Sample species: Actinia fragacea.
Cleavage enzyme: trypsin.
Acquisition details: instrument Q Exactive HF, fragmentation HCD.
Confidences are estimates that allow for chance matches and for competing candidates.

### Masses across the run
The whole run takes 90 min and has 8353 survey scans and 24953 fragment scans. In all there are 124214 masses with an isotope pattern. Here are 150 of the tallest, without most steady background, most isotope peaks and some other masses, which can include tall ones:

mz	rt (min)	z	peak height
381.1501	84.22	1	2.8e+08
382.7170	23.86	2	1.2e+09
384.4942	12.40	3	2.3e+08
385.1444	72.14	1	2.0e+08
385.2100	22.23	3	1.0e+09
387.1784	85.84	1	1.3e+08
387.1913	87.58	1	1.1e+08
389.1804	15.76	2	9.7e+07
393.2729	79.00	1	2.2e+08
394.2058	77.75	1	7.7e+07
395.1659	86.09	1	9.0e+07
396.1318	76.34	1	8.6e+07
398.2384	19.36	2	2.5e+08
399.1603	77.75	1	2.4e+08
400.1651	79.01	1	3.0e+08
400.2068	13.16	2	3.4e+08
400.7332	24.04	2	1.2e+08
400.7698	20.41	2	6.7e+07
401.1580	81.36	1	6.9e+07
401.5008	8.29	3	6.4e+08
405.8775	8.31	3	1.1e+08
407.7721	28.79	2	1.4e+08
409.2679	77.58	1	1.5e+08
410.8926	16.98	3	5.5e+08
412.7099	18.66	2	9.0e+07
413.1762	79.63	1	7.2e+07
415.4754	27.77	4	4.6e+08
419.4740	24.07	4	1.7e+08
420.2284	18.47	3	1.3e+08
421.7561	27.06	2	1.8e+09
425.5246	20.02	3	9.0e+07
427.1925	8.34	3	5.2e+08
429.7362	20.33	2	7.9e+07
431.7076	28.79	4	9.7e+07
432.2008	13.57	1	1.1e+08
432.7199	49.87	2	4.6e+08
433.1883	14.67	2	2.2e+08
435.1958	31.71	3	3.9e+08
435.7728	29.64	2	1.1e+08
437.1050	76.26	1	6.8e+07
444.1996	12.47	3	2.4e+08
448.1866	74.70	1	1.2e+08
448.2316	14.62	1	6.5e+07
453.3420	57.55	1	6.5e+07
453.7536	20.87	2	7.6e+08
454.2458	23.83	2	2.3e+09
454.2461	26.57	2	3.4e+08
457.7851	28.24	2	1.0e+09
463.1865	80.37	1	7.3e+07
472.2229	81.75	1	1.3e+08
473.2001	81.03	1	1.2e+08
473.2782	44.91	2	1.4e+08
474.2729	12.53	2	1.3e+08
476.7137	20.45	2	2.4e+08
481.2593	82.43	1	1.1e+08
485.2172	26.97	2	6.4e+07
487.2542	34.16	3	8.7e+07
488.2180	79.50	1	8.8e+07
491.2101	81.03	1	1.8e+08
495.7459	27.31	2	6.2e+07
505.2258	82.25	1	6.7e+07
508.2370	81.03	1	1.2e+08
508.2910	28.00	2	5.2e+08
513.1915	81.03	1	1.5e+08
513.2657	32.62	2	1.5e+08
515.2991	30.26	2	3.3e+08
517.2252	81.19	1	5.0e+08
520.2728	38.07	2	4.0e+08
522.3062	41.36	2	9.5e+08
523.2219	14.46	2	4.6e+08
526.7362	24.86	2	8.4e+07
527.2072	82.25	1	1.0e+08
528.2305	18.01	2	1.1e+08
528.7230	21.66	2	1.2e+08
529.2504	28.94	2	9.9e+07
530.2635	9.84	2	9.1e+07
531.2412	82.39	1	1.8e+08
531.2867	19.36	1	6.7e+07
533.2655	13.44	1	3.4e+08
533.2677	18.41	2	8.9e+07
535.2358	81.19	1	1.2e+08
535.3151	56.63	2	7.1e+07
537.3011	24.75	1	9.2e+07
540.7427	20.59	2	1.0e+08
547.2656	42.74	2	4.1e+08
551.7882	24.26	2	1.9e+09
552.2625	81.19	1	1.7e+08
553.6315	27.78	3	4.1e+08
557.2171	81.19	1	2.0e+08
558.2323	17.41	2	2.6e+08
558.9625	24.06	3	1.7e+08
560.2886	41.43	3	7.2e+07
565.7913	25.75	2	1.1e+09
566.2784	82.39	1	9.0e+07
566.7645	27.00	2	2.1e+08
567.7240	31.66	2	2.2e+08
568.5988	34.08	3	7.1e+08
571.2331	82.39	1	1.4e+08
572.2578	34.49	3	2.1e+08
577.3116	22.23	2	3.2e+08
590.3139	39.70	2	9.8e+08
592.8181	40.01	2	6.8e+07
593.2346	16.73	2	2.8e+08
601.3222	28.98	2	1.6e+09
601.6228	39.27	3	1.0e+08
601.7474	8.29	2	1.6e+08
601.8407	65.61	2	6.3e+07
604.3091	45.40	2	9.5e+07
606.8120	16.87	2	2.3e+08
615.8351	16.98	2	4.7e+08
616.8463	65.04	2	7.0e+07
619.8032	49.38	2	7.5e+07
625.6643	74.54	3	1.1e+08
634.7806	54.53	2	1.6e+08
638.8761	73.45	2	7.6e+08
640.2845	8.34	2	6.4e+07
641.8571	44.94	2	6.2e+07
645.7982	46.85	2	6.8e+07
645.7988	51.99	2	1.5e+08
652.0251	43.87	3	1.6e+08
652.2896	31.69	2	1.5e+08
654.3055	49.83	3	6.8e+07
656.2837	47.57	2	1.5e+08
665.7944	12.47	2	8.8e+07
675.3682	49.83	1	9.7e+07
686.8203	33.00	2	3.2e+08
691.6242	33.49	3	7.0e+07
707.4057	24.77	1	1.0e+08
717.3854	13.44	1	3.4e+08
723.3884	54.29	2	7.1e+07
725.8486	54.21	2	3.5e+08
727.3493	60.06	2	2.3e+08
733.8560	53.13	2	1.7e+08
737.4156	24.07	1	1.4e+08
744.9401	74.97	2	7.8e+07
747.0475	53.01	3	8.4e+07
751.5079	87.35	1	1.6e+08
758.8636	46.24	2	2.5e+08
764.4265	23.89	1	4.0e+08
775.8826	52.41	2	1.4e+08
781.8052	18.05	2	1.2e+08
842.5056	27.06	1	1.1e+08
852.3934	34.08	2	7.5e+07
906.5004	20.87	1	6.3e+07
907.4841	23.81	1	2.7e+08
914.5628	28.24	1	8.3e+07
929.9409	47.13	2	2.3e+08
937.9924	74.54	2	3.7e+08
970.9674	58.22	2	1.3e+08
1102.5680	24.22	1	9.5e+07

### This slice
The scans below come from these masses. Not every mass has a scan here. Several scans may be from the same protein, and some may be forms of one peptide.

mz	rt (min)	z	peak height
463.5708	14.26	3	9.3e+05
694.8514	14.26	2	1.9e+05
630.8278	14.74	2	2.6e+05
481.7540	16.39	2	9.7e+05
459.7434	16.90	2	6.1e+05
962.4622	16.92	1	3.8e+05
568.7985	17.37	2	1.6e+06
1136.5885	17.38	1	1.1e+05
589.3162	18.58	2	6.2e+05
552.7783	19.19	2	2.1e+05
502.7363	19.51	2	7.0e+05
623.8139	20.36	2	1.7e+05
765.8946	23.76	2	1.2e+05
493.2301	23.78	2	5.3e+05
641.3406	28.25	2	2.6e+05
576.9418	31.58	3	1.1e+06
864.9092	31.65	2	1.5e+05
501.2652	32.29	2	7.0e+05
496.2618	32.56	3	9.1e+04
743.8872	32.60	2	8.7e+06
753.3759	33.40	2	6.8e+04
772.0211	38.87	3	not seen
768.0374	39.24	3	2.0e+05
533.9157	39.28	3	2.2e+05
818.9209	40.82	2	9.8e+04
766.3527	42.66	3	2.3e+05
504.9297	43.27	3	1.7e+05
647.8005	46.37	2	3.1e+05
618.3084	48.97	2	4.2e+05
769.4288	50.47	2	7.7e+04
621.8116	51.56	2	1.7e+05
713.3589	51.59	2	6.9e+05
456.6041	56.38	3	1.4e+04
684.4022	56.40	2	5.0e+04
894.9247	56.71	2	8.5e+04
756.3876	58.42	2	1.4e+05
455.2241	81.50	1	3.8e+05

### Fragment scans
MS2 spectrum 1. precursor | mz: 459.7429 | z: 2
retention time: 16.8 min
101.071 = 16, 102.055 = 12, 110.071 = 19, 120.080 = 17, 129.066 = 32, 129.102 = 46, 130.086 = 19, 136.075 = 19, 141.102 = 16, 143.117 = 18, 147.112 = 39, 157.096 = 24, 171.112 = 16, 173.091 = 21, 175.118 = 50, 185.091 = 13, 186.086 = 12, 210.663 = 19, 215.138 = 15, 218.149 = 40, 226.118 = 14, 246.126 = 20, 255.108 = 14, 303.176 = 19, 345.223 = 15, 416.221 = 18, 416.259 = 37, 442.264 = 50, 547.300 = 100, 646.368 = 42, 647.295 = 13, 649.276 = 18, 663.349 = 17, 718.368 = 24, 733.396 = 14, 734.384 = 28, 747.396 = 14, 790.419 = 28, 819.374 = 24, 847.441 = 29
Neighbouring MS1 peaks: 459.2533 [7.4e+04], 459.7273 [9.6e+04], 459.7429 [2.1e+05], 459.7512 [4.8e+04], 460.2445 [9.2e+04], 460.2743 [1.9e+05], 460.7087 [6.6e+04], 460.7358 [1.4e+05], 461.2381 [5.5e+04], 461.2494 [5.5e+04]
Candidate: AGGSVMIQR (confidence 99%)
From: Protein phosphatase 1B-like (LOC116297018, A0A6P8HZY8, Actinia tenebrosa)
Assigned peaks:
101.071: a2
129.066: b2
175.118: y1
186.086: b3
255.108: b4-H2O
303.176: y2
416.259: y3
547.300: y4
646.368: y5
733.396: y6
790.419: y7
847.441: y8

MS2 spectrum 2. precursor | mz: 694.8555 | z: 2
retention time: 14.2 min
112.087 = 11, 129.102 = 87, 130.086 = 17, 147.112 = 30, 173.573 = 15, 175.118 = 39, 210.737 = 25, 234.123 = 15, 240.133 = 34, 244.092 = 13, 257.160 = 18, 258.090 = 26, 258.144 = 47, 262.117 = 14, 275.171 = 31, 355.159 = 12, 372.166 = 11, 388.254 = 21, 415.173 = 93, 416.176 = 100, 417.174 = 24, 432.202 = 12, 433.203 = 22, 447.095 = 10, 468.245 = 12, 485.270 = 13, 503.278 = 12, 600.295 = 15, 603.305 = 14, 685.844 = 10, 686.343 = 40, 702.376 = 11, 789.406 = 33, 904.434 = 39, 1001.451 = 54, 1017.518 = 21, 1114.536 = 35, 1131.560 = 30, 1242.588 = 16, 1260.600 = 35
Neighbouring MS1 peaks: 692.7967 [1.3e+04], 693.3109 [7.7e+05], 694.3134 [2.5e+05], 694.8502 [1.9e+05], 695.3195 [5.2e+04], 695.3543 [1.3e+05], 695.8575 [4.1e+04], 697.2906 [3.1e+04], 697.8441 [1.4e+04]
Candidate: KENLDSAQDIQK (confidence 99%)
From: Spectrin alpha chain, non-erythrocytic 1-like (LOC116308157, A0A6P8J9G7, Actinia tenebrosa)
Assigned peaks:
129.102: y1-H2O
130.086: y1-NH3
147.112: y1
240.133: b2-H2O
244.092: int(EN)
257.160: y2-H2O
258.144: b2
275.171: y2
355.159: b3-NH3
388.254: y3
468.245: b4-NH3
485.270: b4
503.278: y4
600.295: b5
685.844: p-H2O++
686.343: p-NH3++
702.376: y6
789.406: y7
904.434: y8
1001.451: b9
1017.518: y9
1114.536: b10
1131.560: y10
1242.588: b11
1260.600: y11

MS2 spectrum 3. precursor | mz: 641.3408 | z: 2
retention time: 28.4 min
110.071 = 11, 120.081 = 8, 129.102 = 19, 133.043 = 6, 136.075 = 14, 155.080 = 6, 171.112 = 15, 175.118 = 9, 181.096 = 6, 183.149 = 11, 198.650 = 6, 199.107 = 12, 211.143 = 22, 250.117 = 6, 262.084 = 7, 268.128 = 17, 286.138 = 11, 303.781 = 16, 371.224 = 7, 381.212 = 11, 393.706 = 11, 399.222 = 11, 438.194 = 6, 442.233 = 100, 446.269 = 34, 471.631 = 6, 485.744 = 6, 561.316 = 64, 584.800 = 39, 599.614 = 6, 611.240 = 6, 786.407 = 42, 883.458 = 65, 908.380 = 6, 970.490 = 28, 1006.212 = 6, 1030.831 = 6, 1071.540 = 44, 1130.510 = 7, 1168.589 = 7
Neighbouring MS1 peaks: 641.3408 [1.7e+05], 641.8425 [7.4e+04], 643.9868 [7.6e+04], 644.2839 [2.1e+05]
Candidate: IPTSPPQN[Deamidated]GTIR (confidence 95%)
From: Uncharacterized protein LOC116295926 (LOC116295926, A0A6P8I4M2, Actinia tenebrosa)
Assigned peaks:
171.112: int(PT-CO)
175.118: y1
181.096: int(PT-H2O)
183.149: a2
199.107: int(PT)
211.143: b2
268.128: int(PTS-H2O)
286.138: int(PTS)
371.224: a4
381.212: b4-H2O
393.706: y7++
399.222: b4
438.194: int(PPQN[Deamidated])
442.233: y8++
446.269: y4
485.744: y9++
584.800: y11++
786.407: y7
883.458: y8
970.490: y9
1071.540: y10
1168.589: y11

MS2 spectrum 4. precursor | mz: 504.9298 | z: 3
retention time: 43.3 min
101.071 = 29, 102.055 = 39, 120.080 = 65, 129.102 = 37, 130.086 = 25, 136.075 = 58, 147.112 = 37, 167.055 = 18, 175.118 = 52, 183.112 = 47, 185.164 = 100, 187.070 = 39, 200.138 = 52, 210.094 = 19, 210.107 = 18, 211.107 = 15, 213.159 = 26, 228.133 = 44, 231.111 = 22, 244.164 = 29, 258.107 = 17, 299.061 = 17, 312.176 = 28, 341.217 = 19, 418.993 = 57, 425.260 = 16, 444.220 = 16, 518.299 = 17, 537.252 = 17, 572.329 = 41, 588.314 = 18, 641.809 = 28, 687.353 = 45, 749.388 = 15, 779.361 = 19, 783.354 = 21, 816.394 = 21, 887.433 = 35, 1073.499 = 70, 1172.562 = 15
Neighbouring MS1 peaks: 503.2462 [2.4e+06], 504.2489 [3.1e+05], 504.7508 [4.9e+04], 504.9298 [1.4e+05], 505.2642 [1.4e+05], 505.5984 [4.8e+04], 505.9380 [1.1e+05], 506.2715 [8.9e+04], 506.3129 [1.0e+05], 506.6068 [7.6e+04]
Candidate: IVQVGEAEDFIHR (confidence 99%)
From: Uncharacterized protein LOC116291913 (LOC116291913, A0A6P8HGN3, Actinia tenebrosa)
Assigned peaks:
101.071: immonium Q
102.055: immonium E
120.080: immonium F
175.118: y1
185.164: a2
187.070: int(GE)
200.138: int(VQ-CO)
213.159: b2
228.133: int(VQ)
258.107: int(GEA)
312.176: y2
341.217: b3
425.260: y3
444.220: y7++
537.252: y9++
572.329: y4
641.809: y11-H2O++
687.353: y5
816.394: y6
887.433: y7
1073.499: y9
1172.562: y10

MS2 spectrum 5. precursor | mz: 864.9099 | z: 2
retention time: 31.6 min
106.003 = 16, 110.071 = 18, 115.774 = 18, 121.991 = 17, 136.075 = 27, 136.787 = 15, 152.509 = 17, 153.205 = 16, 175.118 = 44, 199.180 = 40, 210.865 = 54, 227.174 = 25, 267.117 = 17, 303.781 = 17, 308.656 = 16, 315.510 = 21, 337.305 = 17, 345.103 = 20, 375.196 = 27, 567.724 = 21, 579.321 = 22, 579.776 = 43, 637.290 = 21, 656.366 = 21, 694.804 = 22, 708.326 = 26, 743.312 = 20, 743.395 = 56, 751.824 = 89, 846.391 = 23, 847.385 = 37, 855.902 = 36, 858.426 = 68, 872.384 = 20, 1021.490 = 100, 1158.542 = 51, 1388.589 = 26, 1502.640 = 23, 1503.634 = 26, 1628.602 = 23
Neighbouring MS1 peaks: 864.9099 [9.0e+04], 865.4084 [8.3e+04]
Candidate: LINDDHYDSPAIAER (confidence 99%)
From: Spectrin alpha chain, non-erythrocytic 1-like (LOC116308157, A0A6P8J9G7, Actinia tenebrosa)
Assigned peaks:
110.071: immonium H
136.075: immonium Y
175.118: y1
199.180: a2
227.174: b2
345.103: int(NDD)
375.196: y3
579.776: y10++
637.290: y11++
656.366: y6
694.804: y12++
708.326: b6
743.312: y13-NH3++
743.395: y7
751.824: y13++
855.902: p-H2O++
858.426: y8
1021.490: y9
1158.542: y10
1388.589: y12
1502.640: y13
1503.634: y13 13C

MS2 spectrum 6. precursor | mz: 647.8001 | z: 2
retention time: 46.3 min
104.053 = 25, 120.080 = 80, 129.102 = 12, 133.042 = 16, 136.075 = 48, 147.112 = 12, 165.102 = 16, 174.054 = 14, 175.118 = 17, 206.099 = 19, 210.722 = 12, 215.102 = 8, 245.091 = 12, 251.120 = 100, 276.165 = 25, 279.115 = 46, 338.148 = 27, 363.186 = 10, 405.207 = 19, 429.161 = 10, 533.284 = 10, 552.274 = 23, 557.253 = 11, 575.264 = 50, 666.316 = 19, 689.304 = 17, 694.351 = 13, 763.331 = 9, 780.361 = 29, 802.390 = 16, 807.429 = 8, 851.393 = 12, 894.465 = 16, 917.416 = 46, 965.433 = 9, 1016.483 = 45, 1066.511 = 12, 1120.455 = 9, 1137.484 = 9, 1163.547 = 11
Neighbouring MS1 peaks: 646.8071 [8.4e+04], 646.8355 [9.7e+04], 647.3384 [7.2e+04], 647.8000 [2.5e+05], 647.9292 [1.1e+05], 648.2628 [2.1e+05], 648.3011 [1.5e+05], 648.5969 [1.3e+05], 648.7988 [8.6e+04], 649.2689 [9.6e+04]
Candidate: MFVDLNPDTDK (confidence 99%)
From: Guanine nucleotide-binding protein subunit alpha (LOC116288167, A0A6P8H5S7, Actinia tenebrosa)
Assigned peaks:
104.053: immonium M
120.080: immonium F
129.102: y1-H2O
147.112: y1
215.102: int(VD)
251.120: a2
279.115: b2
363.186: y3
429.161: int(PDTD)
557.253: y5-H2O
575.264: y5
689.304: y6
802.390: y7
917.416: y8
1016.483: y9
1163.547: y10

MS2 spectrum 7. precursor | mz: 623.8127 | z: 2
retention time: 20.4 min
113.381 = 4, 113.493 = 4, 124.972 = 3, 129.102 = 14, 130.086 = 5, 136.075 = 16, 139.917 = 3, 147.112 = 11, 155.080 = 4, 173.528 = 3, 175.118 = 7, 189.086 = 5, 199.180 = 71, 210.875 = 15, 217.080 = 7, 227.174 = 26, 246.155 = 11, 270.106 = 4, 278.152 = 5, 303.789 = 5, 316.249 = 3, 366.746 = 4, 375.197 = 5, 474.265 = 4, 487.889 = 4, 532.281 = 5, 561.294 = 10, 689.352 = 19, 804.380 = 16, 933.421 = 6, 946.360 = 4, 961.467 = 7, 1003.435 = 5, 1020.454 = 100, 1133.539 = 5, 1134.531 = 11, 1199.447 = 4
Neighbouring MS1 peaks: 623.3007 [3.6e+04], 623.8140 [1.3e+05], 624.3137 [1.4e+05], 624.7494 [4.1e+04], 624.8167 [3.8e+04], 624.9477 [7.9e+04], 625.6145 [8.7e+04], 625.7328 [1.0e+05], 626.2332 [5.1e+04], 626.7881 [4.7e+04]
Candidate: IISEDQSVEAR (confidence 99%)
From: Dynein heavy chain, cytoplasmic (LOC116299720, A0A6P8I8B9, Actinia tenebrosa)
Assigned peaks:
175.118: y1
189.086: int(SE-CO)
199.180: a2
217.080: int(SE)
227.174: b2
246.155: y2
375.197: y3
474.265: y4
561.294: y5
689.352: y6
804.380: y7
933.421: y8
1003.435: y9-NH3
1020.454: y9
1133.539: y10

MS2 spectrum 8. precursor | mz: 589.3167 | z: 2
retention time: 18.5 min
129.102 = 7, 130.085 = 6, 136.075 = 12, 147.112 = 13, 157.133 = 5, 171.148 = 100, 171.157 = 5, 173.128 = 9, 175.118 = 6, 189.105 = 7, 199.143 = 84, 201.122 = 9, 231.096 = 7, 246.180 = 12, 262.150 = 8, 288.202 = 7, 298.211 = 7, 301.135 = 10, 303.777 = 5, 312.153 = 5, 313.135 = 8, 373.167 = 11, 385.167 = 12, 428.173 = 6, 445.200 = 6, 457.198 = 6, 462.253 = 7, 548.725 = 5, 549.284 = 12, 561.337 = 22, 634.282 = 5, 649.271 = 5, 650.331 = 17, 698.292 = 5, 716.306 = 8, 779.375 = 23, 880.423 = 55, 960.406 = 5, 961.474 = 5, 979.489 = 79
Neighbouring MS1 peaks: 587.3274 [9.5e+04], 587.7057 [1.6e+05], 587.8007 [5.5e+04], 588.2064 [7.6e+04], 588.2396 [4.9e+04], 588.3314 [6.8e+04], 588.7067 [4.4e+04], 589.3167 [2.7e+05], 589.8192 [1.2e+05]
Candidate: VVVTETSSEVK (confidence 99%)
From: Glutamic acid-rich protein-like (LOC116293607, A0A6P8HPD5, Actinia tenebrosa)
Assigned peaks:
129.102: y1-H2O
130.085: y1-NH3
147.112: y1
171.148: a2
173.128: int(VT-CO)
199.143: b2
201.122: int(VT)
231.096: int(TE)
246.180: y2
298.211: b3
462.253: y4
549.284: y5
650.331: y6
779.375: y7
880.423: y8
961.474: y9-H2O
979.489: y9

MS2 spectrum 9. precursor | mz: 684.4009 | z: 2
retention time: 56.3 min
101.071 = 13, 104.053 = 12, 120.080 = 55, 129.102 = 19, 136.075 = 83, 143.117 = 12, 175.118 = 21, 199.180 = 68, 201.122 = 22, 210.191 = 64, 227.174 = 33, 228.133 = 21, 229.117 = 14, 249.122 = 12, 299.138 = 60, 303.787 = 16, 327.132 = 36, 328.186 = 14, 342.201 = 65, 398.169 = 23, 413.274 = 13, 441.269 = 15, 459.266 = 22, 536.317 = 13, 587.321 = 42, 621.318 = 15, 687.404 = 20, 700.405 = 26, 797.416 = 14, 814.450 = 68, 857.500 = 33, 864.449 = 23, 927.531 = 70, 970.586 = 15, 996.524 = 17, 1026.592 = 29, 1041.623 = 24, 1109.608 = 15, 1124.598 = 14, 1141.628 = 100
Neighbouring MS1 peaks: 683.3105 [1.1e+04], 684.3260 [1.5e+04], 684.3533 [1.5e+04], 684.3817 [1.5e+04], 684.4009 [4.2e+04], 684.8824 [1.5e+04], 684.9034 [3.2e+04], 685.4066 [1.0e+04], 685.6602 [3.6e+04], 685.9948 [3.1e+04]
Candidate: IIDVLNIQGVQR (confidence 99%)
From: Dynein heavy chain, cytoplasmic (LOC116299720, A0A6P8I8B9, Actinia tenebrosa)
Assigned peaks:
101.071: immonium Q
175.118: y1
199.180: a2
201.122: int(ID-CO)
227.174: b2
228.133: int(LN)
229.117: int(ID)
328.186: int(IDV)
342.201: b3
413.274: a4
441.269: b4
459.266: y4
587.321: y5
700.405: y6
797.416: y7-NH3
814.450: y7
927.531: y8
1026.592: y9
1124.598: y10-NH3
1141.628: y10

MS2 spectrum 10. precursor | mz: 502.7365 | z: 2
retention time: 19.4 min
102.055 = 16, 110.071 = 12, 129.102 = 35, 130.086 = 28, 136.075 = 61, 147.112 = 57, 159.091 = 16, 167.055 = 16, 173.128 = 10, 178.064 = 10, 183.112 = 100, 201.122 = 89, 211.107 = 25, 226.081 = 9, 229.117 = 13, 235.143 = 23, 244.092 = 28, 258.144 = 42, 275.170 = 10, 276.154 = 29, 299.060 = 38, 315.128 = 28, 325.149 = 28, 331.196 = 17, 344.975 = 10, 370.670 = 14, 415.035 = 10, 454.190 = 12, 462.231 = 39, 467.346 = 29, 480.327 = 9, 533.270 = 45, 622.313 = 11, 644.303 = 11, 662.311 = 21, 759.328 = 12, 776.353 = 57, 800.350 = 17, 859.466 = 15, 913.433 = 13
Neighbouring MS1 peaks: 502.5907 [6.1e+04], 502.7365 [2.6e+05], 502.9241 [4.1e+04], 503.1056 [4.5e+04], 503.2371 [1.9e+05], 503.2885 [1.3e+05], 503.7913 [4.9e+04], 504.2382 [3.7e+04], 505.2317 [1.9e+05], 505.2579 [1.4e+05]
Candidate: EVNEAWEK (confidence 99%)
From: Spectrin alpha chain, non-erythrocytic 1-like (LOC116308157, A0A6P8J9G7, Actinia tenebrosa)
Assigned peaks:
102.055: a1
129.102: y1-H2O
130.086: y1-NH3
147.112: y1
159.091: immonium W
201.122: a2
211.107: b2-H2O
226.081: int(NE-H2O)
229.117: b2
244.092: int(NE)
258.144: y2-H2O
276.154: y2
315.128: int(NEA)
325.149: b3-H2O
454.190: b4-H2O
462.231: y3
533.270: y4
644.303: y5-H2O
662.311: y5
759.328: y6-NH3
776.353: y6

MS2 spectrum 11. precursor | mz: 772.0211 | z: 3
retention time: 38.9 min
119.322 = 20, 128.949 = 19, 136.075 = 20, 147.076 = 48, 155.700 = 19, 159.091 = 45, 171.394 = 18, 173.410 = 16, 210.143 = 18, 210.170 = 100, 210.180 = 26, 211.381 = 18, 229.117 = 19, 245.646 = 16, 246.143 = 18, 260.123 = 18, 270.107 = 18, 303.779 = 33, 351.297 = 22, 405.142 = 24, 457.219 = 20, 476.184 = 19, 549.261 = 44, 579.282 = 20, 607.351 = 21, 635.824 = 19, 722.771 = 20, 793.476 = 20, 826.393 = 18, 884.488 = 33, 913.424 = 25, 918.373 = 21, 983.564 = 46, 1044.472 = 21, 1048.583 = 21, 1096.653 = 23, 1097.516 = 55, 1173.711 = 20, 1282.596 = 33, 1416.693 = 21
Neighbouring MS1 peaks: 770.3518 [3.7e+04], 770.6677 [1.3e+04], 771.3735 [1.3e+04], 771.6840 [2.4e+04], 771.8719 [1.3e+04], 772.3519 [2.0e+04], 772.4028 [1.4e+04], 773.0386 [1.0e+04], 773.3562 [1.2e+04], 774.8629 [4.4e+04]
Candidate: M[Oxidation]EQAQQWLANPSGDHTGLGEK isolated at M+1 (confidence 90%)
From: Vinculin (LOC116293823, A0A6P8HPZ5, Actinia tenebrosa)
Assigned peaks:
159.091: immonium W
405.142: b3
457.219: y9++
549.261: y11++
913.424: y9
918.373: b7
1097.516: y11
1282.596: y13

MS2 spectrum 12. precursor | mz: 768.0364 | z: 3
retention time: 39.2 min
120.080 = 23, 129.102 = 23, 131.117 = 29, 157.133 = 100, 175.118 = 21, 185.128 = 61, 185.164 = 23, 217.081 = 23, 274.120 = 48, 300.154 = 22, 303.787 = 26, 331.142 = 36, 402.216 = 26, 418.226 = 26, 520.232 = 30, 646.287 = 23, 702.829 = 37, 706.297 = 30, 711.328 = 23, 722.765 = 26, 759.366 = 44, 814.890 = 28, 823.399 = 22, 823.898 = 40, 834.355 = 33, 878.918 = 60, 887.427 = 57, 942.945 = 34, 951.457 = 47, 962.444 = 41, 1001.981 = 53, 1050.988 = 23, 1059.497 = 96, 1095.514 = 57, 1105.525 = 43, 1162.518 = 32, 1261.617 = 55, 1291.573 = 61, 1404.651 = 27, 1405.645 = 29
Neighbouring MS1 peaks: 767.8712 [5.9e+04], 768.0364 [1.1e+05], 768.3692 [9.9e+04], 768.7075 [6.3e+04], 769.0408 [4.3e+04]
Candidate: LADTQQQLIEAEKQADESER (confidence 90%)
From: Tropomyosin-like (LOC116303629, A0A6P8IPS3, Actinia tenebrosa)
Assigned peaks:
157.133: a2
175.118: y1
185.128: b2
217.081: int(DT)
300.154: b3
520.232: y4
646.287: y11++
702.829: y12++
706.297: y6
759.366: y13++
814.890: y14-NH3++
823.399: y14++
823.898: y14++ 13C
834.355: y7
878.918: y15-NH3++
887.427: y15++
942.945: y16-NH3++
951.457: y16++
962.444: y8
1001.981: y17++
1050.988: y18-NH3++
1059.497: y18++
1162.518: y10
1291.573: y11
1404.651: y12
1405.645: y12 13C
Probable co-eluting peptide: LC[Carbamidomethyl]GVEQDLTTGVDK [z=2] - b2 274.120, b3 331.142, y4 418.226, y10 1105.525, y12 1261.617

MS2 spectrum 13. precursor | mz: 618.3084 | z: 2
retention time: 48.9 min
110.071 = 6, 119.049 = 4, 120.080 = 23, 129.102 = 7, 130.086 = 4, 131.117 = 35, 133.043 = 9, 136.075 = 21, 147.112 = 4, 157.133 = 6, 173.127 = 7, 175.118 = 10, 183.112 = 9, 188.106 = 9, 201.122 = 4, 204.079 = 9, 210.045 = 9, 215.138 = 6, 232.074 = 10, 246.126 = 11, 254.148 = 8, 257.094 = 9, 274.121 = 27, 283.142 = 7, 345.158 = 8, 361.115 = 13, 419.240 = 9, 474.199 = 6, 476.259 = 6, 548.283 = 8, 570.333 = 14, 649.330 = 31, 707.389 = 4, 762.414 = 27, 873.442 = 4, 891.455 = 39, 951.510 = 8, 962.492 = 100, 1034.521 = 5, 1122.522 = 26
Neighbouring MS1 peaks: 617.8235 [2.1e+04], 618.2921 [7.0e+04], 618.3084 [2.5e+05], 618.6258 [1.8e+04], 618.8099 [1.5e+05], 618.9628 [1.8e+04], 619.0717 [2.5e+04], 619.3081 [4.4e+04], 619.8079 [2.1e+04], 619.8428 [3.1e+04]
Candidate: IC[Carbamidomethyl]AEITEIMR (confidence 99%)
From: Vinculin (LOC116293823, A0A6P8HPZ5, Actinia tenebrosa)
Assigned peaks:
133.043: immonium C(cam)
175.118: y1
204.079: int(C[Carbamidomethyl]A-CO)
215.138: int(IT)
232.074: int(C[Carbamidomethyl]A)
246.126: a2
274.121: b2
345.158: b3
361.115: int(C[Carbamidomethyl]AE)
419.240: y3
474.199: b4
548.283: y4
649.330: y5
762.414: y6
873.442: y7-H2O
891.455: y7
962.492: y8
1122.522: y9

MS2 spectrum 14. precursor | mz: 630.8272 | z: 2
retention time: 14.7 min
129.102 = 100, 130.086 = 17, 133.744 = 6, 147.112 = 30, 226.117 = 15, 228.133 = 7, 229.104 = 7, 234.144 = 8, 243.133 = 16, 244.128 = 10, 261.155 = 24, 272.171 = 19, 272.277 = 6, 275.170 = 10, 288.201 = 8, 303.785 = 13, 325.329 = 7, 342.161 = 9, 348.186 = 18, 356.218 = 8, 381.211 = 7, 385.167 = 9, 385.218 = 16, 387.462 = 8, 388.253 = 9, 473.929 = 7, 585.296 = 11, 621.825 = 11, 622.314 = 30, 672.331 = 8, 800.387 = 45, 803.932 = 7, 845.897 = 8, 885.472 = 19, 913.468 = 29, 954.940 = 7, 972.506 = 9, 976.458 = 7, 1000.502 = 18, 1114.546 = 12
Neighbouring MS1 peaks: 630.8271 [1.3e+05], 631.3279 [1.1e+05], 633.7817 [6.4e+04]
Candidate: RIDAESQLSNK (confidence 99%)
From: Growth factor receptor-bound protein 2-like (LOC116291199, A0A6P8HEP0, Actinia tenebrosa)
Assigned peaks:
129.102: y1-H2O
130.086: y1-NH3
147.112: y1
244.128: y2-NH3
261.155: y2
348.186: y3
385.218: b3
585.296: b5
621.825: p-H2O++
622.314: p-NH3++
672.331: b6
800.387: b7
885.472: a8
913.468: b8
972.506: a9
1000.502: b9
1114.546: b10

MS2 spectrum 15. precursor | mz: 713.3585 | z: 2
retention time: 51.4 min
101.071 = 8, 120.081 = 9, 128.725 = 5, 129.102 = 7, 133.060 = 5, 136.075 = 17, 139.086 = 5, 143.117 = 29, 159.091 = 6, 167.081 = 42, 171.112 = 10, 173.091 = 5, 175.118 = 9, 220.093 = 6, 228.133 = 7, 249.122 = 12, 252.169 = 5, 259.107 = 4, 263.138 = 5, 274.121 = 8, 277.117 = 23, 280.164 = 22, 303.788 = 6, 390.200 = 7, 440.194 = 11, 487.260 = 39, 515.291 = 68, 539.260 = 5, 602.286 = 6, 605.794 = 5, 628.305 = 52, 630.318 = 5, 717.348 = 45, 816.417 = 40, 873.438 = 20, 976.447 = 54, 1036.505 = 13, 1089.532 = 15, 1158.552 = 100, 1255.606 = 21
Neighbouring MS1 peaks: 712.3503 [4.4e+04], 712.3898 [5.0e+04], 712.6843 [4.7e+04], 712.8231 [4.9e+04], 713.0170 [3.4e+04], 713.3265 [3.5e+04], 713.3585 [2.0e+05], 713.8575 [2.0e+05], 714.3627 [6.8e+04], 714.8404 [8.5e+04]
Candidate: EFLYGTLDPNTR (confidence 90%)
From: Dynein heavy chain, cytoplasmic (LOC116299720, A0A6P8I8B9, Actinia tenebrosa)
Assigned peaks:
120.081: immonium F
136.075: immonium Y
175.118: y1
249.122: a2
259.107: b2-H2O
277.117: b2
390.200: b3
487.260: y4
602.286: y5
816.417: y7
873.438: y8

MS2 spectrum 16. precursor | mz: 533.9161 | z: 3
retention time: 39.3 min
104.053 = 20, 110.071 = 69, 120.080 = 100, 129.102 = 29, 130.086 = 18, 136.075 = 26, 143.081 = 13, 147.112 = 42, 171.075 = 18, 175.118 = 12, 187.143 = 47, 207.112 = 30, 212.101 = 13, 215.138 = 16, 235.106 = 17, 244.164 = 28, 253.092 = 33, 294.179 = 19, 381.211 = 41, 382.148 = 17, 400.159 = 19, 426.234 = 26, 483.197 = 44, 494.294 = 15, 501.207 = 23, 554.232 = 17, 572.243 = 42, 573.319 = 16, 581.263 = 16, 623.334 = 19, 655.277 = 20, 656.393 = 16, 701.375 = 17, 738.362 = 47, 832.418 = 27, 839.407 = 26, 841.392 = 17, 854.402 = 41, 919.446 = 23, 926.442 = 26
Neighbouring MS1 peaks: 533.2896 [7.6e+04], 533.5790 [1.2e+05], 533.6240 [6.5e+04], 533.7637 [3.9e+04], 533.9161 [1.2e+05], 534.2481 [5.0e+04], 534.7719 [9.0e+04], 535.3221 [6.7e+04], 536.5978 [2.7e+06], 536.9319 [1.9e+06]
Candidate: HDFTATSTDELSFK isolated at M+1 (confidence 99%)
From: Growth factor receptor-bound protein 2-like (LOC116291199, A0A6P8HEP0, Actinia tenebrosa)
Assigned peaks:
110.071: immonium H
120.080: immonium F
129.102: y1-H2O
130.086: y1-NH3
147.112: y1
207.112: int(SF-CO)
235.106: int(SF)
253.092: b2
294.179: y2
381.211: y3
382.148: b3-H2O
400.159: b3
483.197: b4-H2O
494.294: y4
501.207: b4
554.232: b5-H2O
572.243: b5
623.334: y5
655.277: b6-H2O
738.362: y6
839.407: y7
926.442: y8

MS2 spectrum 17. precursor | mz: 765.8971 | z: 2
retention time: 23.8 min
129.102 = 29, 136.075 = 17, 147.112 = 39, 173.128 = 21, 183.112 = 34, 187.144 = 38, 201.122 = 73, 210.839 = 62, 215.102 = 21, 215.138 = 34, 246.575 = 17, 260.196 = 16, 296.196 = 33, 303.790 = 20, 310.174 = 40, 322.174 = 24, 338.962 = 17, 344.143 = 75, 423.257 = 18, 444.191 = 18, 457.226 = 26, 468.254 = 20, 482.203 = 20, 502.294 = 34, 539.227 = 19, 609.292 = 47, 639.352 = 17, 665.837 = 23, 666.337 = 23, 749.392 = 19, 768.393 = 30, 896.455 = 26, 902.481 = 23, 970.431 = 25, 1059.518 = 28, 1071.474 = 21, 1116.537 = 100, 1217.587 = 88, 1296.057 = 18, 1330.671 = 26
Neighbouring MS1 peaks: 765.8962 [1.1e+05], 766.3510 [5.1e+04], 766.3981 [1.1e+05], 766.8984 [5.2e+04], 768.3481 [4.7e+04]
Candidate: VTITGYQEHNQLK (confidence 99%)
From: Uncharacterized protein LOC116295926 (LOC116295926, A0A6P8I4M2, Actinia tenebrosa)
Assigned peaks:
129.102: y1-H2O
136.075: immonium Y
147.112: y1
173.128: a2
183.112: b2-H2O
187.144: int(TI-CO)
201.122: b2
215.138: int(TI)
260.196: y2
296.196: b3-H2O
502.294: y4
609.292: y10++
639.352: y5
665.837: y11++
666.337: y11++ 13C
768.393: y6
896.455: y7
1059.518: y8
1116.537: y9
1217.587: y10
1330.671: y11

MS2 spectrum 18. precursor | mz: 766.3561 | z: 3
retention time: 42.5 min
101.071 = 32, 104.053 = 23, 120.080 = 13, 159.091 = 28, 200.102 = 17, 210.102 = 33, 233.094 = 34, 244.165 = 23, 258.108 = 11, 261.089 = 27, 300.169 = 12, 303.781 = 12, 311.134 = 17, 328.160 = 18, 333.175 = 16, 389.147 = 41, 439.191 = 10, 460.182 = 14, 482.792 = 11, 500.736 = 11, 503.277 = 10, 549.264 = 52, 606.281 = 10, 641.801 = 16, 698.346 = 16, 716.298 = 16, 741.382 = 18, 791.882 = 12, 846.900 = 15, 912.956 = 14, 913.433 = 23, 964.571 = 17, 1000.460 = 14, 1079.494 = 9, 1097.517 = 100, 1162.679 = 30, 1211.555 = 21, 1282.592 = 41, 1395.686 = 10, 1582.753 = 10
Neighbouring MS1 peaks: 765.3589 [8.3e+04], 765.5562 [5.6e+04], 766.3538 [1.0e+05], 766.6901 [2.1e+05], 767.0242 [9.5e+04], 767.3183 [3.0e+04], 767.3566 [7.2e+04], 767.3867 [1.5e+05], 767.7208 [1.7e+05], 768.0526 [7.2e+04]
Candidate: MEQAQQWLANPSGDHTGLGEK (confidence 99%)
From: Vinculin (LOC116293823, A0A6P8HPZ5, Actinia tenebrosa)
Assigned peaks:
101.071: immonium Q
104.053: immonium M
159.091: immonium W
200.102: int(QA)
233.094: a2
258.108: int(EQ)
261.089: b2
300.169: int(WL)
328.160: int(QAQ)
333.175: y3
389.147: b3
460.182: b4
500.736: y10++
503.277: y5
549.264: y11++
606.281: y12++
641.801: y13++
698.346: y14++
716.298: b6
741.382: y7
846.900: y16-NH3++
913.433: y9
1000.460: y10
1079.494: y11-H2O
1097.517: y11
1211.555: y12
1282.592: y13
1395.686: y14

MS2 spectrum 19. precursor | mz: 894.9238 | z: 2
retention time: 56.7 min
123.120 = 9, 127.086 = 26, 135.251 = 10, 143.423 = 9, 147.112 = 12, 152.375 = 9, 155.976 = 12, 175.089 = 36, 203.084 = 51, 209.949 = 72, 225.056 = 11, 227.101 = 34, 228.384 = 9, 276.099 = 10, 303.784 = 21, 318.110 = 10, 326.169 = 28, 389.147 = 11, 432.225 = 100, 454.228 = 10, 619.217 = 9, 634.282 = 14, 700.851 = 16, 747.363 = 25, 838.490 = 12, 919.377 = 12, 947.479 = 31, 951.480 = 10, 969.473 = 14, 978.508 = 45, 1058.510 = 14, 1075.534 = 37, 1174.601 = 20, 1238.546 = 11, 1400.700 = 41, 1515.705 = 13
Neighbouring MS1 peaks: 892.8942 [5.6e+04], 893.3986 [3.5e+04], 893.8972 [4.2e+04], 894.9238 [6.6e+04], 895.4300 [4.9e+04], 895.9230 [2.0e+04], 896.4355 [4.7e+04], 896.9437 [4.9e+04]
Candidate: AMADPEVQSILSDPGMK (confidence 99%)
From: Stress-induced-phosphoprotein 1 (LOC116296946, A0A6P8I070, Actinia tenebrosa)
Assigned peaks:
147.112: y1
175.089: a2
203.084: b2
227.101: int(PE)
318.110: int(MAD)
326.169: int(PEV)
389.147: b4
432.225: y4
454.228: int(PEVQ)
634.282: y6
700.851: y13++
747.363: y7
947.479: y9
1058.510: y10-NH3
1075.534: y10
1174.601: y11
1400.700: y13
1515.705: y14

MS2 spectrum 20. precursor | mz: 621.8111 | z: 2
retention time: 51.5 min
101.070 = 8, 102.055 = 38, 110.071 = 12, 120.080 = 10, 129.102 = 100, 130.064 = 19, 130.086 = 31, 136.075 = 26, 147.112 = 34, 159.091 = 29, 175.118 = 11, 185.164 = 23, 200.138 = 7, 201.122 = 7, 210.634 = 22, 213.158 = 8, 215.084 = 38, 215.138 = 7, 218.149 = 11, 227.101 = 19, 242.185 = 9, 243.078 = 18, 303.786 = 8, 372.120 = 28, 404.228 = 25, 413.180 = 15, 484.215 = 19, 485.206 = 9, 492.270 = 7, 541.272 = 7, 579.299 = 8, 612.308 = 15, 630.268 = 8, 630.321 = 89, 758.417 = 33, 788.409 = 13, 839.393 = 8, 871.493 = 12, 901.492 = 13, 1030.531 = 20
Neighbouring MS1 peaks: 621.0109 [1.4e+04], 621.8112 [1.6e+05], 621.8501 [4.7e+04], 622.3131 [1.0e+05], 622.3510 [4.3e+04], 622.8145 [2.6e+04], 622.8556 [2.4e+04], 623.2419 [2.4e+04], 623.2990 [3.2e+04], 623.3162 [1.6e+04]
Candidate: C[Pyro-carbamidomethyl]VEIKPEWAK (confidence 75%); none of these (confidence 25%)
From: Stress-induced-phosphoprotein 1 (LOC116296946, A0A6P8I070, Actinia tenebrosa), if the peptide is right
Assigned peaks:
102.055: immonium E
129.102: y1-H2O
130.086: y1-NH3
147.112: y1
159.091: immonium W
200.138: y2-H2O
201.122: y2-NH3
215.084: a2
218.149: y2
227.101: int(PE)
242.185: int(IK)
243.078: b2
372.120: b3
404.228: y3
413.180: int(PEW)
484.215: int(PEWA)
485.206: b4
541.272: int(KPEW)
612.308: y5-H2O
630.321: y5
758.417: y6
839.393: b7
871.493: y7

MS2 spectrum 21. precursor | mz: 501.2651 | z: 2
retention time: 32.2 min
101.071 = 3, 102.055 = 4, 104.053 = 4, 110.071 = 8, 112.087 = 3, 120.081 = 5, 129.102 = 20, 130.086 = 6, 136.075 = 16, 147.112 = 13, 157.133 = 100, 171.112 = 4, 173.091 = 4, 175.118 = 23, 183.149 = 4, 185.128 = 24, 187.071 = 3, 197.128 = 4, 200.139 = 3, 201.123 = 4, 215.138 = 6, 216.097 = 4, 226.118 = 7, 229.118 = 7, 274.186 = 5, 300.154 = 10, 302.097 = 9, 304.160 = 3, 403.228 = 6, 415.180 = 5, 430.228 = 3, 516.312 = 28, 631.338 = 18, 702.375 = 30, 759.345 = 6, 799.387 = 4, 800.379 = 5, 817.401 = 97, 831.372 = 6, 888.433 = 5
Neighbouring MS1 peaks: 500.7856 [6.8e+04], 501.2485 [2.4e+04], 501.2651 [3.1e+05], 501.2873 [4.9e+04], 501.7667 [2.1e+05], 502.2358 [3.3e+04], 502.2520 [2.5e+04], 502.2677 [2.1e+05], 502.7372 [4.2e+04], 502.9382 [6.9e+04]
Candidate: AIDADLVER (confidence 99%)
From: Uncharacterized protein LOC116295926 (LOC116295926, A0A6P8I4M2, Actinia tenebrosa)
Assigned peaks:
102.055: immonium E
112.087: immonium R-NH3
157.133: a2
175.118: y1
185.128: b2
187.071: int(DA)
201.123: int(ID-CO)
229.118: int(ID)
300.154: b3
302.097: int(DAD)
304.160: y2
403.228: y3
415.180: int(IDAD)
516.312: y4
631.338: y5
702.375: y6
799.387: y7-H2O
800.379: y7-NH3
817.401: y7

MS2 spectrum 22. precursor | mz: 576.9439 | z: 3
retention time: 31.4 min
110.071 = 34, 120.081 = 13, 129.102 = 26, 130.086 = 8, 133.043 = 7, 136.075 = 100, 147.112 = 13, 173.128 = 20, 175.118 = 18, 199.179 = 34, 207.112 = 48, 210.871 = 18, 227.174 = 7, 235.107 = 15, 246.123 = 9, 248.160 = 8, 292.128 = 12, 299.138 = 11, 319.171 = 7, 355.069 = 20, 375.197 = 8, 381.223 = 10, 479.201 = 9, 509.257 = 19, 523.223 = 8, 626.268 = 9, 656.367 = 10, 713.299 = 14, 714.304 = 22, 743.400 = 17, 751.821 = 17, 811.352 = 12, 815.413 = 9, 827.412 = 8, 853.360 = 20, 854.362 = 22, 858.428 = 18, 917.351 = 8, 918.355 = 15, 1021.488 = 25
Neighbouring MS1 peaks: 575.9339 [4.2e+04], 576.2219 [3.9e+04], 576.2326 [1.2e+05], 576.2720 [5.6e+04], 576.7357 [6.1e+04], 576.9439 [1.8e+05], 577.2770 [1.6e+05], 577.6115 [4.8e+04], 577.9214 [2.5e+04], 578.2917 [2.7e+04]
Same neutral mass as scan 5, at another charge and at about the same time. Shared peaks include scan 5's b2, y1, y3, y6, y7, y8, y9 and y13++.
Candidate: LINDDHYDSPAIAER (confidence 99%)
From: Spectrin alpha chain, non-erythrocytic 1-like (LOC116308157, A0A6P8J9G7, Actinia tenebrosa)
Assigned peaks:
110.071: immonium H
136.075: immonium Y
175.118: y1
199.179: a2
227.174: b2
375.197: y3
656.367: y6
743.400: y7
751.821: y13++
854.362: b7-NH3
858.428: y8
1021.488: y9

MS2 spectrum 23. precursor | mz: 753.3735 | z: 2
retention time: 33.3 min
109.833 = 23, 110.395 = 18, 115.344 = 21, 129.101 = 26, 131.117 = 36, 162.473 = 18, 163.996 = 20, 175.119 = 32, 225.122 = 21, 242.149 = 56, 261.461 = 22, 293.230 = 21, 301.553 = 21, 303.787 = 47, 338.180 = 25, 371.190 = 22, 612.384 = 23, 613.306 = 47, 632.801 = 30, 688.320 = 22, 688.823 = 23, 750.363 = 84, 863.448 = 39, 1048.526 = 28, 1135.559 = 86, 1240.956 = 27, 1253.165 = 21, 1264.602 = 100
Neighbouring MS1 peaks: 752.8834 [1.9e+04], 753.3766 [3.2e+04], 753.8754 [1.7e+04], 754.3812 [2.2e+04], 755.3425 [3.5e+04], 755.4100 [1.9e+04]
Candidate: LQESNALHQFYR (confidence 99%)
From: Spectrin alpha chain, non-erythrocytic 1-like (LOC116308157, A0A6P8J9G7, Actinia tenebrosa)
Assigned peaks:
175.119: y1
225.122: b2-NH3
242.149: b2
338.180: y2
371.190: b3
613.306: y4
632.801: y10++
688.320: y11-NH3++
688.823: y11-NH3++ 13C
750.363: y5
863.448: y6
1048.526: y8
1135.559: y9
1264.602: y10

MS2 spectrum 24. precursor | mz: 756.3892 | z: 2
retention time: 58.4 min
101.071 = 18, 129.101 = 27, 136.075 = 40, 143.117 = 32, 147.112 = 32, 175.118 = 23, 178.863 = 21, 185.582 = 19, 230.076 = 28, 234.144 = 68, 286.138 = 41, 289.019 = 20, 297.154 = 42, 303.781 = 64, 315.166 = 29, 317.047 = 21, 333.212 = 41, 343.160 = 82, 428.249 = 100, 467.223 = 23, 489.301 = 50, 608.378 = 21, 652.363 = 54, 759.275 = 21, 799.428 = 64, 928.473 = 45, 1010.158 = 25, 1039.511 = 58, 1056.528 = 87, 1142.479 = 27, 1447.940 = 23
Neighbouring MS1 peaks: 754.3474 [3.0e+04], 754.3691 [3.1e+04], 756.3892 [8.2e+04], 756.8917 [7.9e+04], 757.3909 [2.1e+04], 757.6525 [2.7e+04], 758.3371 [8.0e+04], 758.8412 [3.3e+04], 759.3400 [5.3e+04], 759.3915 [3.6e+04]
Candidate: LGDGIQEFYGVVSK (confidence 99%)
From: Dynein heavy chain, cytoplasmic (LOC116299720, A0A6P8I8B9, Actinia tenebrosa)
Assigned peaks:
101.071: immonium Q
129.101: y1-H2O
136.075: immonium Y
143.117: a2
147.112: y1
230.076: int(GDG)
234.144: y2
286.138: b3
315.166: a4
333.212: y3
343.160: b4
467.223: int(FYGV)
489.301: y5
652.363: y6
799.428: y7
928.473: y8
1039.511: y9-NH3
1056.528: y9

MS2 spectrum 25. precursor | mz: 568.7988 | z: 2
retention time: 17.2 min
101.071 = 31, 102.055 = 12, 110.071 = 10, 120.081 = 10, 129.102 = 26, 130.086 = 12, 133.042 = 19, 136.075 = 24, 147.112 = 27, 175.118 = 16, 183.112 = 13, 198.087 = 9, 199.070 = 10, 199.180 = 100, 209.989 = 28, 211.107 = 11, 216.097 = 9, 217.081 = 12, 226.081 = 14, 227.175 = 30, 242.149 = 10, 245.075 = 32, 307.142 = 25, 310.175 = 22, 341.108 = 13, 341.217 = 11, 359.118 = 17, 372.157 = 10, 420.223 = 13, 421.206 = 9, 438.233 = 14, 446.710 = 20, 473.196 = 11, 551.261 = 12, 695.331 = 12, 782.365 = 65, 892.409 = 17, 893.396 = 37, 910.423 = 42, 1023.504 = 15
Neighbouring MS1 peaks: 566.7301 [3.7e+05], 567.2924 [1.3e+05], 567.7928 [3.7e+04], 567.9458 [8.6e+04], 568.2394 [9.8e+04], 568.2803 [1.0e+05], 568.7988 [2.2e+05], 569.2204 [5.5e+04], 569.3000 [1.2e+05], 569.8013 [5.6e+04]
Candidate: LLQSQEQYK (confidence 99%)
From: Spectrin alpha chain, non-erythrocytic 1-like (LOC116308157, A0A6P8J9G7, Actinia tenebrosa)
Assigned peaks:
101.071: immonium Q
102.055: immonium E
129.102: y1-H2O
130.086: y1-NH3
136.075: immonium Y
147.112: y1
198.087: int(QS-H2O)
199.180: a2
216.097: int(QS)
227.175: b2
242.149: int(LQ)
310.175: y2
420.223: y3-H2O
421.206: y3-NH3
438.233: y3
446.710: y7-H2O++
473.196: int(QSQE)
695.331: y5
782.365: y6
892.409: y7-H2O
893.396: y7-NH3
910.423: y7
1023.504: y8

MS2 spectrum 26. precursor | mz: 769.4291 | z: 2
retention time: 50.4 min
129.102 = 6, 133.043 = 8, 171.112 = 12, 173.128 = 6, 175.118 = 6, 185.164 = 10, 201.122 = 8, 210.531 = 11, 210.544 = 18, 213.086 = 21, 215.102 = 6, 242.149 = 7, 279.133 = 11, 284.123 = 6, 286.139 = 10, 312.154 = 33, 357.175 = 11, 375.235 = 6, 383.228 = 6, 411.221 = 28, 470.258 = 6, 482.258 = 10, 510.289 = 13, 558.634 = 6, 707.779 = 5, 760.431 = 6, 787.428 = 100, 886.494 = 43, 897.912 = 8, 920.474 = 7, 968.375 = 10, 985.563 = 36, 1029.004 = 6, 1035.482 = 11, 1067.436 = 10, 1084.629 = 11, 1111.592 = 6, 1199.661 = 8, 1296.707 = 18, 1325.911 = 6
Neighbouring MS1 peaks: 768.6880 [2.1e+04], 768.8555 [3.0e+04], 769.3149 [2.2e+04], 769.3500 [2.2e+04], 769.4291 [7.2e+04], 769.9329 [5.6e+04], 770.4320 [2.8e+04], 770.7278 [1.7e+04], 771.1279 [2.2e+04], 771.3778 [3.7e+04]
Candidate: VAAPDVVVPTVDTVR (confidence 99%)
From: Dynein heavy chain, cytoplasmic (LOC116299720, A0A6P8I8B9, Actinia tenebrosa)
Assigned peaks:
171.112: b2
173.128: int(TV-CO)
175.118: y1
201.122: int(TV)
213.086: int(PD)
215.102: int(DV)
242.149: b3
284.123: int(APD)
312.154: int(PDV)
375.235: y3
411.221: int(PDVV)
510.289: int(PDVVV)
760.431: p-H2O++
787.428: y7
886.494: y8
985.563: y9
1084.629: y10
1199.661: y11
1296.707: y12

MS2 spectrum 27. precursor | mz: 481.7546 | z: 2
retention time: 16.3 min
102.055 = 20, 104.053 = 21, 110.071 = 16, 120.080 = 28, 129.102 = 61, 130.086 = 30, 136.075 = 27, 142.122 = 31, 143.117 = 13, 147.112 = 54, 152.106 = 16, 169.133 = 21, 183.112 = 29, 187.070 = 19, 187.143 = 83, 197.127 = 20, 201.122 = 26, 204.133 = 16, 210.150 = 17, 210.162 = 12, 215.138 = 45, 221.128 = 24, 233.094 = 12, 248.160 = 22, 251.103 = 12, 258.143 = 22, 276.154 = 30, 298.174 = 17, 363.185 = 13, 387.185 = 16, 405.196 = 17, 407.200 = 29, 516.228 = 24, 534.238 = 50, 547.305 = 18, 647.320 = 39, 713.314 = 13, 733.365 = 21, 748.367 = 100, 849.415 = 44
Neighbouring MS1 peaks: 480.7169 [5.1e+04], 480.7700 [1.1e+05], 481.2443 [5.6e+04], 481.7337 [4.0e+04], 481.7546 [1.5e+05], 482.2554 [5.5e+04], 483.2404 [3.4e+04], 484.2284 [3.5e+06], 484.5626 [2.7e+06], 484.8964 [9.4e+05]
Candidate: LTTIEEEK (confidence 99%)
From: Spectrin alpha chain, non-erythrocytic 1-like (LOC116308157, A0A6P8J9G7, Actinia tenebrosa)
Assigned peaks:
102.055: immonium E
129.102: y1-H2O
130.086: y1-NH3
147.112: y1
187.143: a2
197.127: b2-H2O
215.138: b2
258.143: y2-H2O
276.154: y2
298.174: b3-H2O
387.185: y3-H2O
405.196: y3
516.228: y4-H2O
534.238: y4
647.320: y5
748.367: y6
849.415: y7

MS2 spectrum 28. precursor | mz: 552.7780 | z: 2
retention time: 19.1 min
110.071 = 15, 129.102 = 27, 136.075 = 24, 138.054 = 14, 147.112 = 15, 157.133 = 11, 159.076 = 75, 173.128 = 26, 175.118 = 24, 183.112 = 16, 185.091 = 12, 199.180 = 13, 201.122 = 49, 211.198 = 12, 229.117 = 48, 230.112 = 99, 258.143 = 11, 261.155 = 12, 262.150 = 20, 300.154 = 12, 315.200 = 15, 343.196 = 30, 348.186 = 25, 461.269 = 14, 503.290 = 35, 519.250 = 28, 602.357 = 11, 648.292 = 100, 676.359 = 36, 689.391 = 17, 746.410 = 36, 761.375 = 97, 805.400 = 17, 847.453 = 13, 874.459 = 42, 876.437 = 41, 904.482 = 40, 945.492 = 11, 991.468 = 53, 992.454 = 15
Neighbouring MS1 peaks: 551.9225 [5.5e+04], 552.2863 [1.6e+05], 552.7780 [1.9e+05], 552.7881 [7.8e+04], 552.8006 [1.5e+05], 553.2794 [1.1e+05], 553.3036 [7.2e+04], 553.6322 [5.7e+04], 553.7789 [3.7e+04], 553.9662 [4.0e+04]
Relative to scan 14, this peptide measures about 156.10 Da lighter. Shared peaks include scan 14's y1, y2 and y3. Shifted by that mass: scan 14's b3 to 229.117 (b2 here).
Candidate: IDAESQLSNK (confidence 99%)
From: Growth factor receptor-bound protein 2-like (LOC116291199, A0A6P8HEP0, Actinia tenebrosa)
Assigned peaks:
129.102: y1-H2O
147.112: y1
201.122: a2
229.117: b2
261.155: y2
300.154: b3
348.186: y3
461.269: y4
676.359: y6
805.400: y7
876.437: y8
991.468: y9
Probable co-eluting peptide: LSGTGSVGATVR [z=2] - y1 175.118, b3 258.143, y5 503.290, y6 602.357, y7 689.391, y8 746.410, y9 847.453, y10 904.482

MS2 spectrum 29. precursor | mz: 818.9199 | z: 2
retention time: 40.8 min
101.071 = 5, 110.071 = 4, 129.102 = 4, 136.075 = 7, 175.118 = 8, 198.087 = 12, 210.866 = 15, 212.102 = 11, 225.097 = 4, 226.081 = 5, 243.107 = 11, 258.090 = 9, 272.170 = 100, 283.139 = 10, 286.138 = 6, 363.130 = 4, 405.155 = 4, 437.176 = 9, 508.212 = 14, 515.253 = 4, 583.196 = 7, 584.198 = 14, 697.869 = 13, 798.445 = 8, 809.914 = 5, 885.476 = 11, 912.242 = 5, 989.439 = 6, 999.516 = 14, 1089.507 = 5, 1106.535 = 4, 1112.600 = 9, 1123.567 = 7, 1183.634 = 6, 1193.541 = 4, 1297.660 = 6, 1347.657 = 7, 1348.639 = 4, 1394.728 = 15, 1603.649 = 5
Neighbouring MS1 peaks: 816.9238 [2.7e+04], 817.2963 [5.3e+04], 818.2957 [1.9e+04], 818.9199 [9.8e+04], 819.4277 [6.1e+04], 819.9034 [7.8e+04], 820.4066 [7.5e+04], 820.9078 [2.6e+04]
Candidate: QNPNALNSGLLQDPR (confidence 99%)
From: Stress-induced-phosphoprotein 1 (LOC116296946, A0A6P8I070, Actinia tenebrosa)
Assigned peaks:
101.071: a1
175.118: y1
212.102: int(NP)
225.097: b2-H2O
226.081: b2-NH3
243.107: b2
272.170: y2
283.139: int(PNA)
437.176: b4-NH3
508.212: b5-NH3
515.253: y4
697.869: y13++
798.445: y7
809.914: p-H2O++
885.476: y8
999.516: y9
1112.600: y10
1183.634: y11
1347.657: b13-H2O
1348.639: b13-NH3
1394.728: y13

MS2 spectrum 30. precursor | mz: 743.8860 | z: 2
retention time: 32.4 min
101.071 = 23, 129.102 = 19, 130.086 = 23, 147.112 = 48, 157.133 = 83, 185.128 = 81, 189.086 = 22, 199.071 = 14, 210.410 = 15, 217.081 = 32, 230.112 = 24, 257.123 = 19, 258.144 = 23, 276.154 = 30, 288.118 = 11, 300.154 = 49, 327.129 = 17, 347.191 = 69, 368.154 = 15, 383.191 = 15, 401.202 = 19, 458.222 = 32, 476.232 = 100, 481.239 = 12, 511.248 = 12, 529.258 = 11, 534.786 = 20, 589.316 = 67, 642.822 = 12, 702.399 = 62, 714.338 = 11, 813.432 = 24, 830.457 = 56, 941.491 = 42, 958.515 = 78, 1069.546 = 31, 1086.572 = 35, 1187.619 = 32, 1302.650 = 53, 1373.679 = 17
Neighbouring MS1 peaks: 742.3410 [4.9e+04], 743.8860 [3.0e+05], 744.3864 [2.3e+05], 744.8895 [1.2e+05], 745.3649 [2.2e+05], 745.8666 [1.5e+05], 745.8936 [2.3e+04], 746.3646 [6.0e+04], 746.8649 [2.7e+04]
Against scan 12, the neutral mass is about 815.33 Da lighter. The peaks in common include that scan's b2 and b3. Moved by the same mass: that scan's y8 to 147.112 (y1 here), y10 to 347.191 (y3 here), y11 to 476.232 (y4 here), y12 to 589.316 (y5 here).
Candidate: LADTQQQLIEAEK (confidence 99%)
From: Tropomyosin-like (LOC116303629, A0A6P8IPS3, Actinia tenebrosa)
Assigned peaks:
101.071: immonium Q
129.102: y1-H2O
130.086: y1-NH3
147.112: y1
157.133: a2
185.128: b2
189.086: int(DT-CO)
199.071: int(DT-H2O)
217.081: int(DT)
230.112: int(TQ)
257.123: int(QQ)
258.144: y2-H2O
276.154: y2
288.118: int(ADT)
300.154: b3
347.191: y3
383.191: b4-H2O
401.202: b4
458.222: y4-H2O
476.232: y4
511.248: b5-H2O
529.258: b5
534.786: y9-H2O++
589.316: y5
642.822: y11-H2O++
702.399: y6
813.432: y7-NH3
830.457: y7
941.491: y8-NH3
958.515: y8
1069.546: y9-NH3
1086.572: y9
1187.619: y10
1302.650: y11
1373.679: y12

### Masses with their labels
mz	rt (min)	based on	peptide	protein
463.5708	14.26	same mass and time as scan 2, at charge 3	KENLDSAQDIQK	Spectrin alpha chain, non-erythrocytic 1-like (A0A6P8J9G7)
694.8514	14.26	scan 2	KENLDSAQDIQK	Spectrin alpha chain, non-erythrocytic 1-like (A0A6P8J9G7)
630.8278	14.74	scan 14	RIDAESQLSNK	Growth factor receptor-bound protein 2-like (A0A6P8HEP0)
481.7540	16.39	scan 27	LTTIEEEK	Spectrin alpha chain, non-erythrocytic 1-like (A0A6P8J9G7)
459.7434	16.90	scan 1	AGGSVMIQR	Protein phosphatase 1B-like (A0A6P8HZY8)
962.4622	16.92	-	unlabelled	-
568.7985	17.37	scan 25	LLQSQEQYK	Spectrin alpha chain, non-erythrocytic 1-like (A0A6P8J9G7)
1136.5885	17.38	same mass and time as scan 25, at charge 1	LLQSQEQYK	Spectrin alpha chain, non-erythrocytic 1-like (A0A6P8J9G7)
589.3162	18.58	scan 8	VVVTETSSEVK	Glutamic acid-rich protein-like (A0A6P8HPD5)
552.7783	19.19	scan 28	IDAESQLSNK	Growth factor receptor-bound protein 2-like (A0A6P8HEP0)
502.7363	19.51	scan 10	EVNEAWEK	Spectrin alpha chain, non-erythrocytic 1-like (A0A6P8J9G7)
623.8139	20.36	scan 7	IISEDQSVEAR	Dynein heavy chain, cytoplasmic (A0A6P8I8B9)
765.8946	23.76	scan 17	VTITGYQEHNQLK	Uncharacterized protein LOC116295926 (A0A6P8I4M2)
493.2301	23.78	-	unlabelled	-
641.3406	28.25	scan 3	IPTSPPQN[Deamidated]GTIR	Uncharacterized protein LOC116295926 (A0A6P8I4M2)
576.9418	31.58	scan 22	LINDDHYDSPAIAER	Spectrin alpha chain, non-erythrocytic 1-like (A0A6P8J9G7)
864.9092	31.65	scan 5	LINDDHYDSPAIAER	Spectrin alpha chain, non-erythrocytic 1-like (A0A6P8J9G7)
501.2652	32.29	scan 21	AIDADLVER	Uncharacterized protein LOC116295926 (A0A6P8I4M2)
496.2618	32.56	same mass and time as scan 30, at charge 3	LADTQQQLIEAEK	Tropomyosin-like (A0A6P8IPS3)
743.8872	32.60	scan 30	LADTQQQLIEAEK	Tropomyosin-like (A0A6P8IPS3)
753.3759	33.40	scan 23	LQESNALHQFYR	Spectrin alpha chain, non-erythrocytic 1-like (A0A6P8J9G7)
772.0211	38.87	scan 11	M[Oxidation]EQAQQWLANPSGDHTGLGEK isolated at M+1	Vinculin (A0A6P8HPZ5)
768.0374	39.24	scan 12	LADTQQQLIEAEKQADESER	Tropomyosin-like (A0A6P8IPS3)
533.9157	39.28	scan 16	HDFTATSTDELSFK isolated at M+1	Growth factor receptor-bound protein 2-like (A0A6P8HEP0)
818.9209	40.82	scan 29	QNPNALNSGLLQDPR	Stress-induced-phosphoprotein 1 (A0A6P8I070)
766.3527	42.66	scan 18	MEQAQQWLANPSGDHTGLGEK	Vinculin (A0A6P8HPZ5)
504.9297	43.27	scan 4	IVQVGEAEDFIHR	Uncharacterized protein LOC116291913 (A0A6P8HGN3)
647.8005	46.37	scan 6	MFVDLNPDTDK	Guanine nucleotide-binding protein subunit alpha (A0A6P8H5S7)
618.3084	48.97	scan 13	IC[Carbamidomethyl]AEITEIMR	Vinculin (A0A6P8HPZ5)
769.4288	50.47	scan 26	VAAPDVVVPTVDTVR	Dynein heavy chain, cytoplasmic (A0A6P8I8B9)
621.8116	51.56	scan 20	C[Pyro-carbamidomethyl]VEIKPEWAK (uncertain)	Stress-induced-phosphoprotein 1 (A0A6P8I070), if the peptide is right
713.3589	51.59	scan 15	EFLYGTLDPNTR	Dynein heavy chain, cytoplasmic (A0A6P8I8B9)
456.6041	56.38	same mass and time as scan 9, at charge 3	IIDVLNIQGVQR	Dynein heavy chain, cytoplasmic (A0A6P8I8B9)
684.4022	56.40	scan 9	IIDVLNIQGVQR	Dynein heavy chain, cytoplasmic (A0A6P8I8B9)
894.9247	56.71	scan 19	AMADPEVQSILSDPGMK	Stress-induced-phosphoprotein 1 (A0A6P8I070)
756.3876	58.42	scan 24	LGDGIQEFYGVVSK	Dynein heavy chain, cytoplasmic (A0A6P8I8B9)
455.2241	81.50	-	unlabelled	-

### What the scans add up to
- Scans 2, 5, 10, 22, 23, 25 and 27: 6 peptides of Spectrin alpha chain, non-erythrocytic 1-like (LOC116308157, A0A6P8J9G7, Actinia tenebrosa). These scans cover residues 235-242, 445-452, 1173-1184, 1457-1471, 1706-1717 and 2025-2033 of its 2414 residues.
- Scans 3, 17 and 21: 3 peptides of Uncharacterized protein LOC116295926 (LOC116295926, A0A6P8I4M2, Actinia tenebrosa). These scans cover residues 59-70, 283-291 and 391-403 of its 539 residues.
- Scans 7, 9, 15, 24 and 26: 5 peptides of Dynein heavy chain, cytoplasmic (LOC116299720, A0A6P8I8B9, Actinia tenebrosa). These scans cover residues 1137-1150, 1245-1255, 1590-1601, 2259-2270 and 2556-2570 of its 4667 residues.
- Scans 11, 13 and 18: 2 peptides of Vinculin (LOC116293823, A0A6P8HPZ5, Actinia tenebrosa). These scans cover residues 234-243 and 386-406 of its 970 residues.
- Scans 12 and 30: 2 peptides of Tropomyosin-like (LOC116303629, A0A6P8IPS3, Actinia tenebrosa). These scans cover residues 64-83 of its 242 residues.
- Scans 14, 16 and 28: 3 peptides of Growth factor receptor-bound protein 2-like (LOC116291199, A0A6P8HEP0, Actinia tenebrosa). These scans cover residues 7-20 and 67-77 of its 213 residues.
- Scans 19 and 29: 2 peptides of Stress-induced-phosphoprotein 1 (LOC116296946, A0A6P8I070, Actinia tenebrosa). These scans cover residues 163-177 and 498-514 of its 552 residues. Scan 20 may belong here too.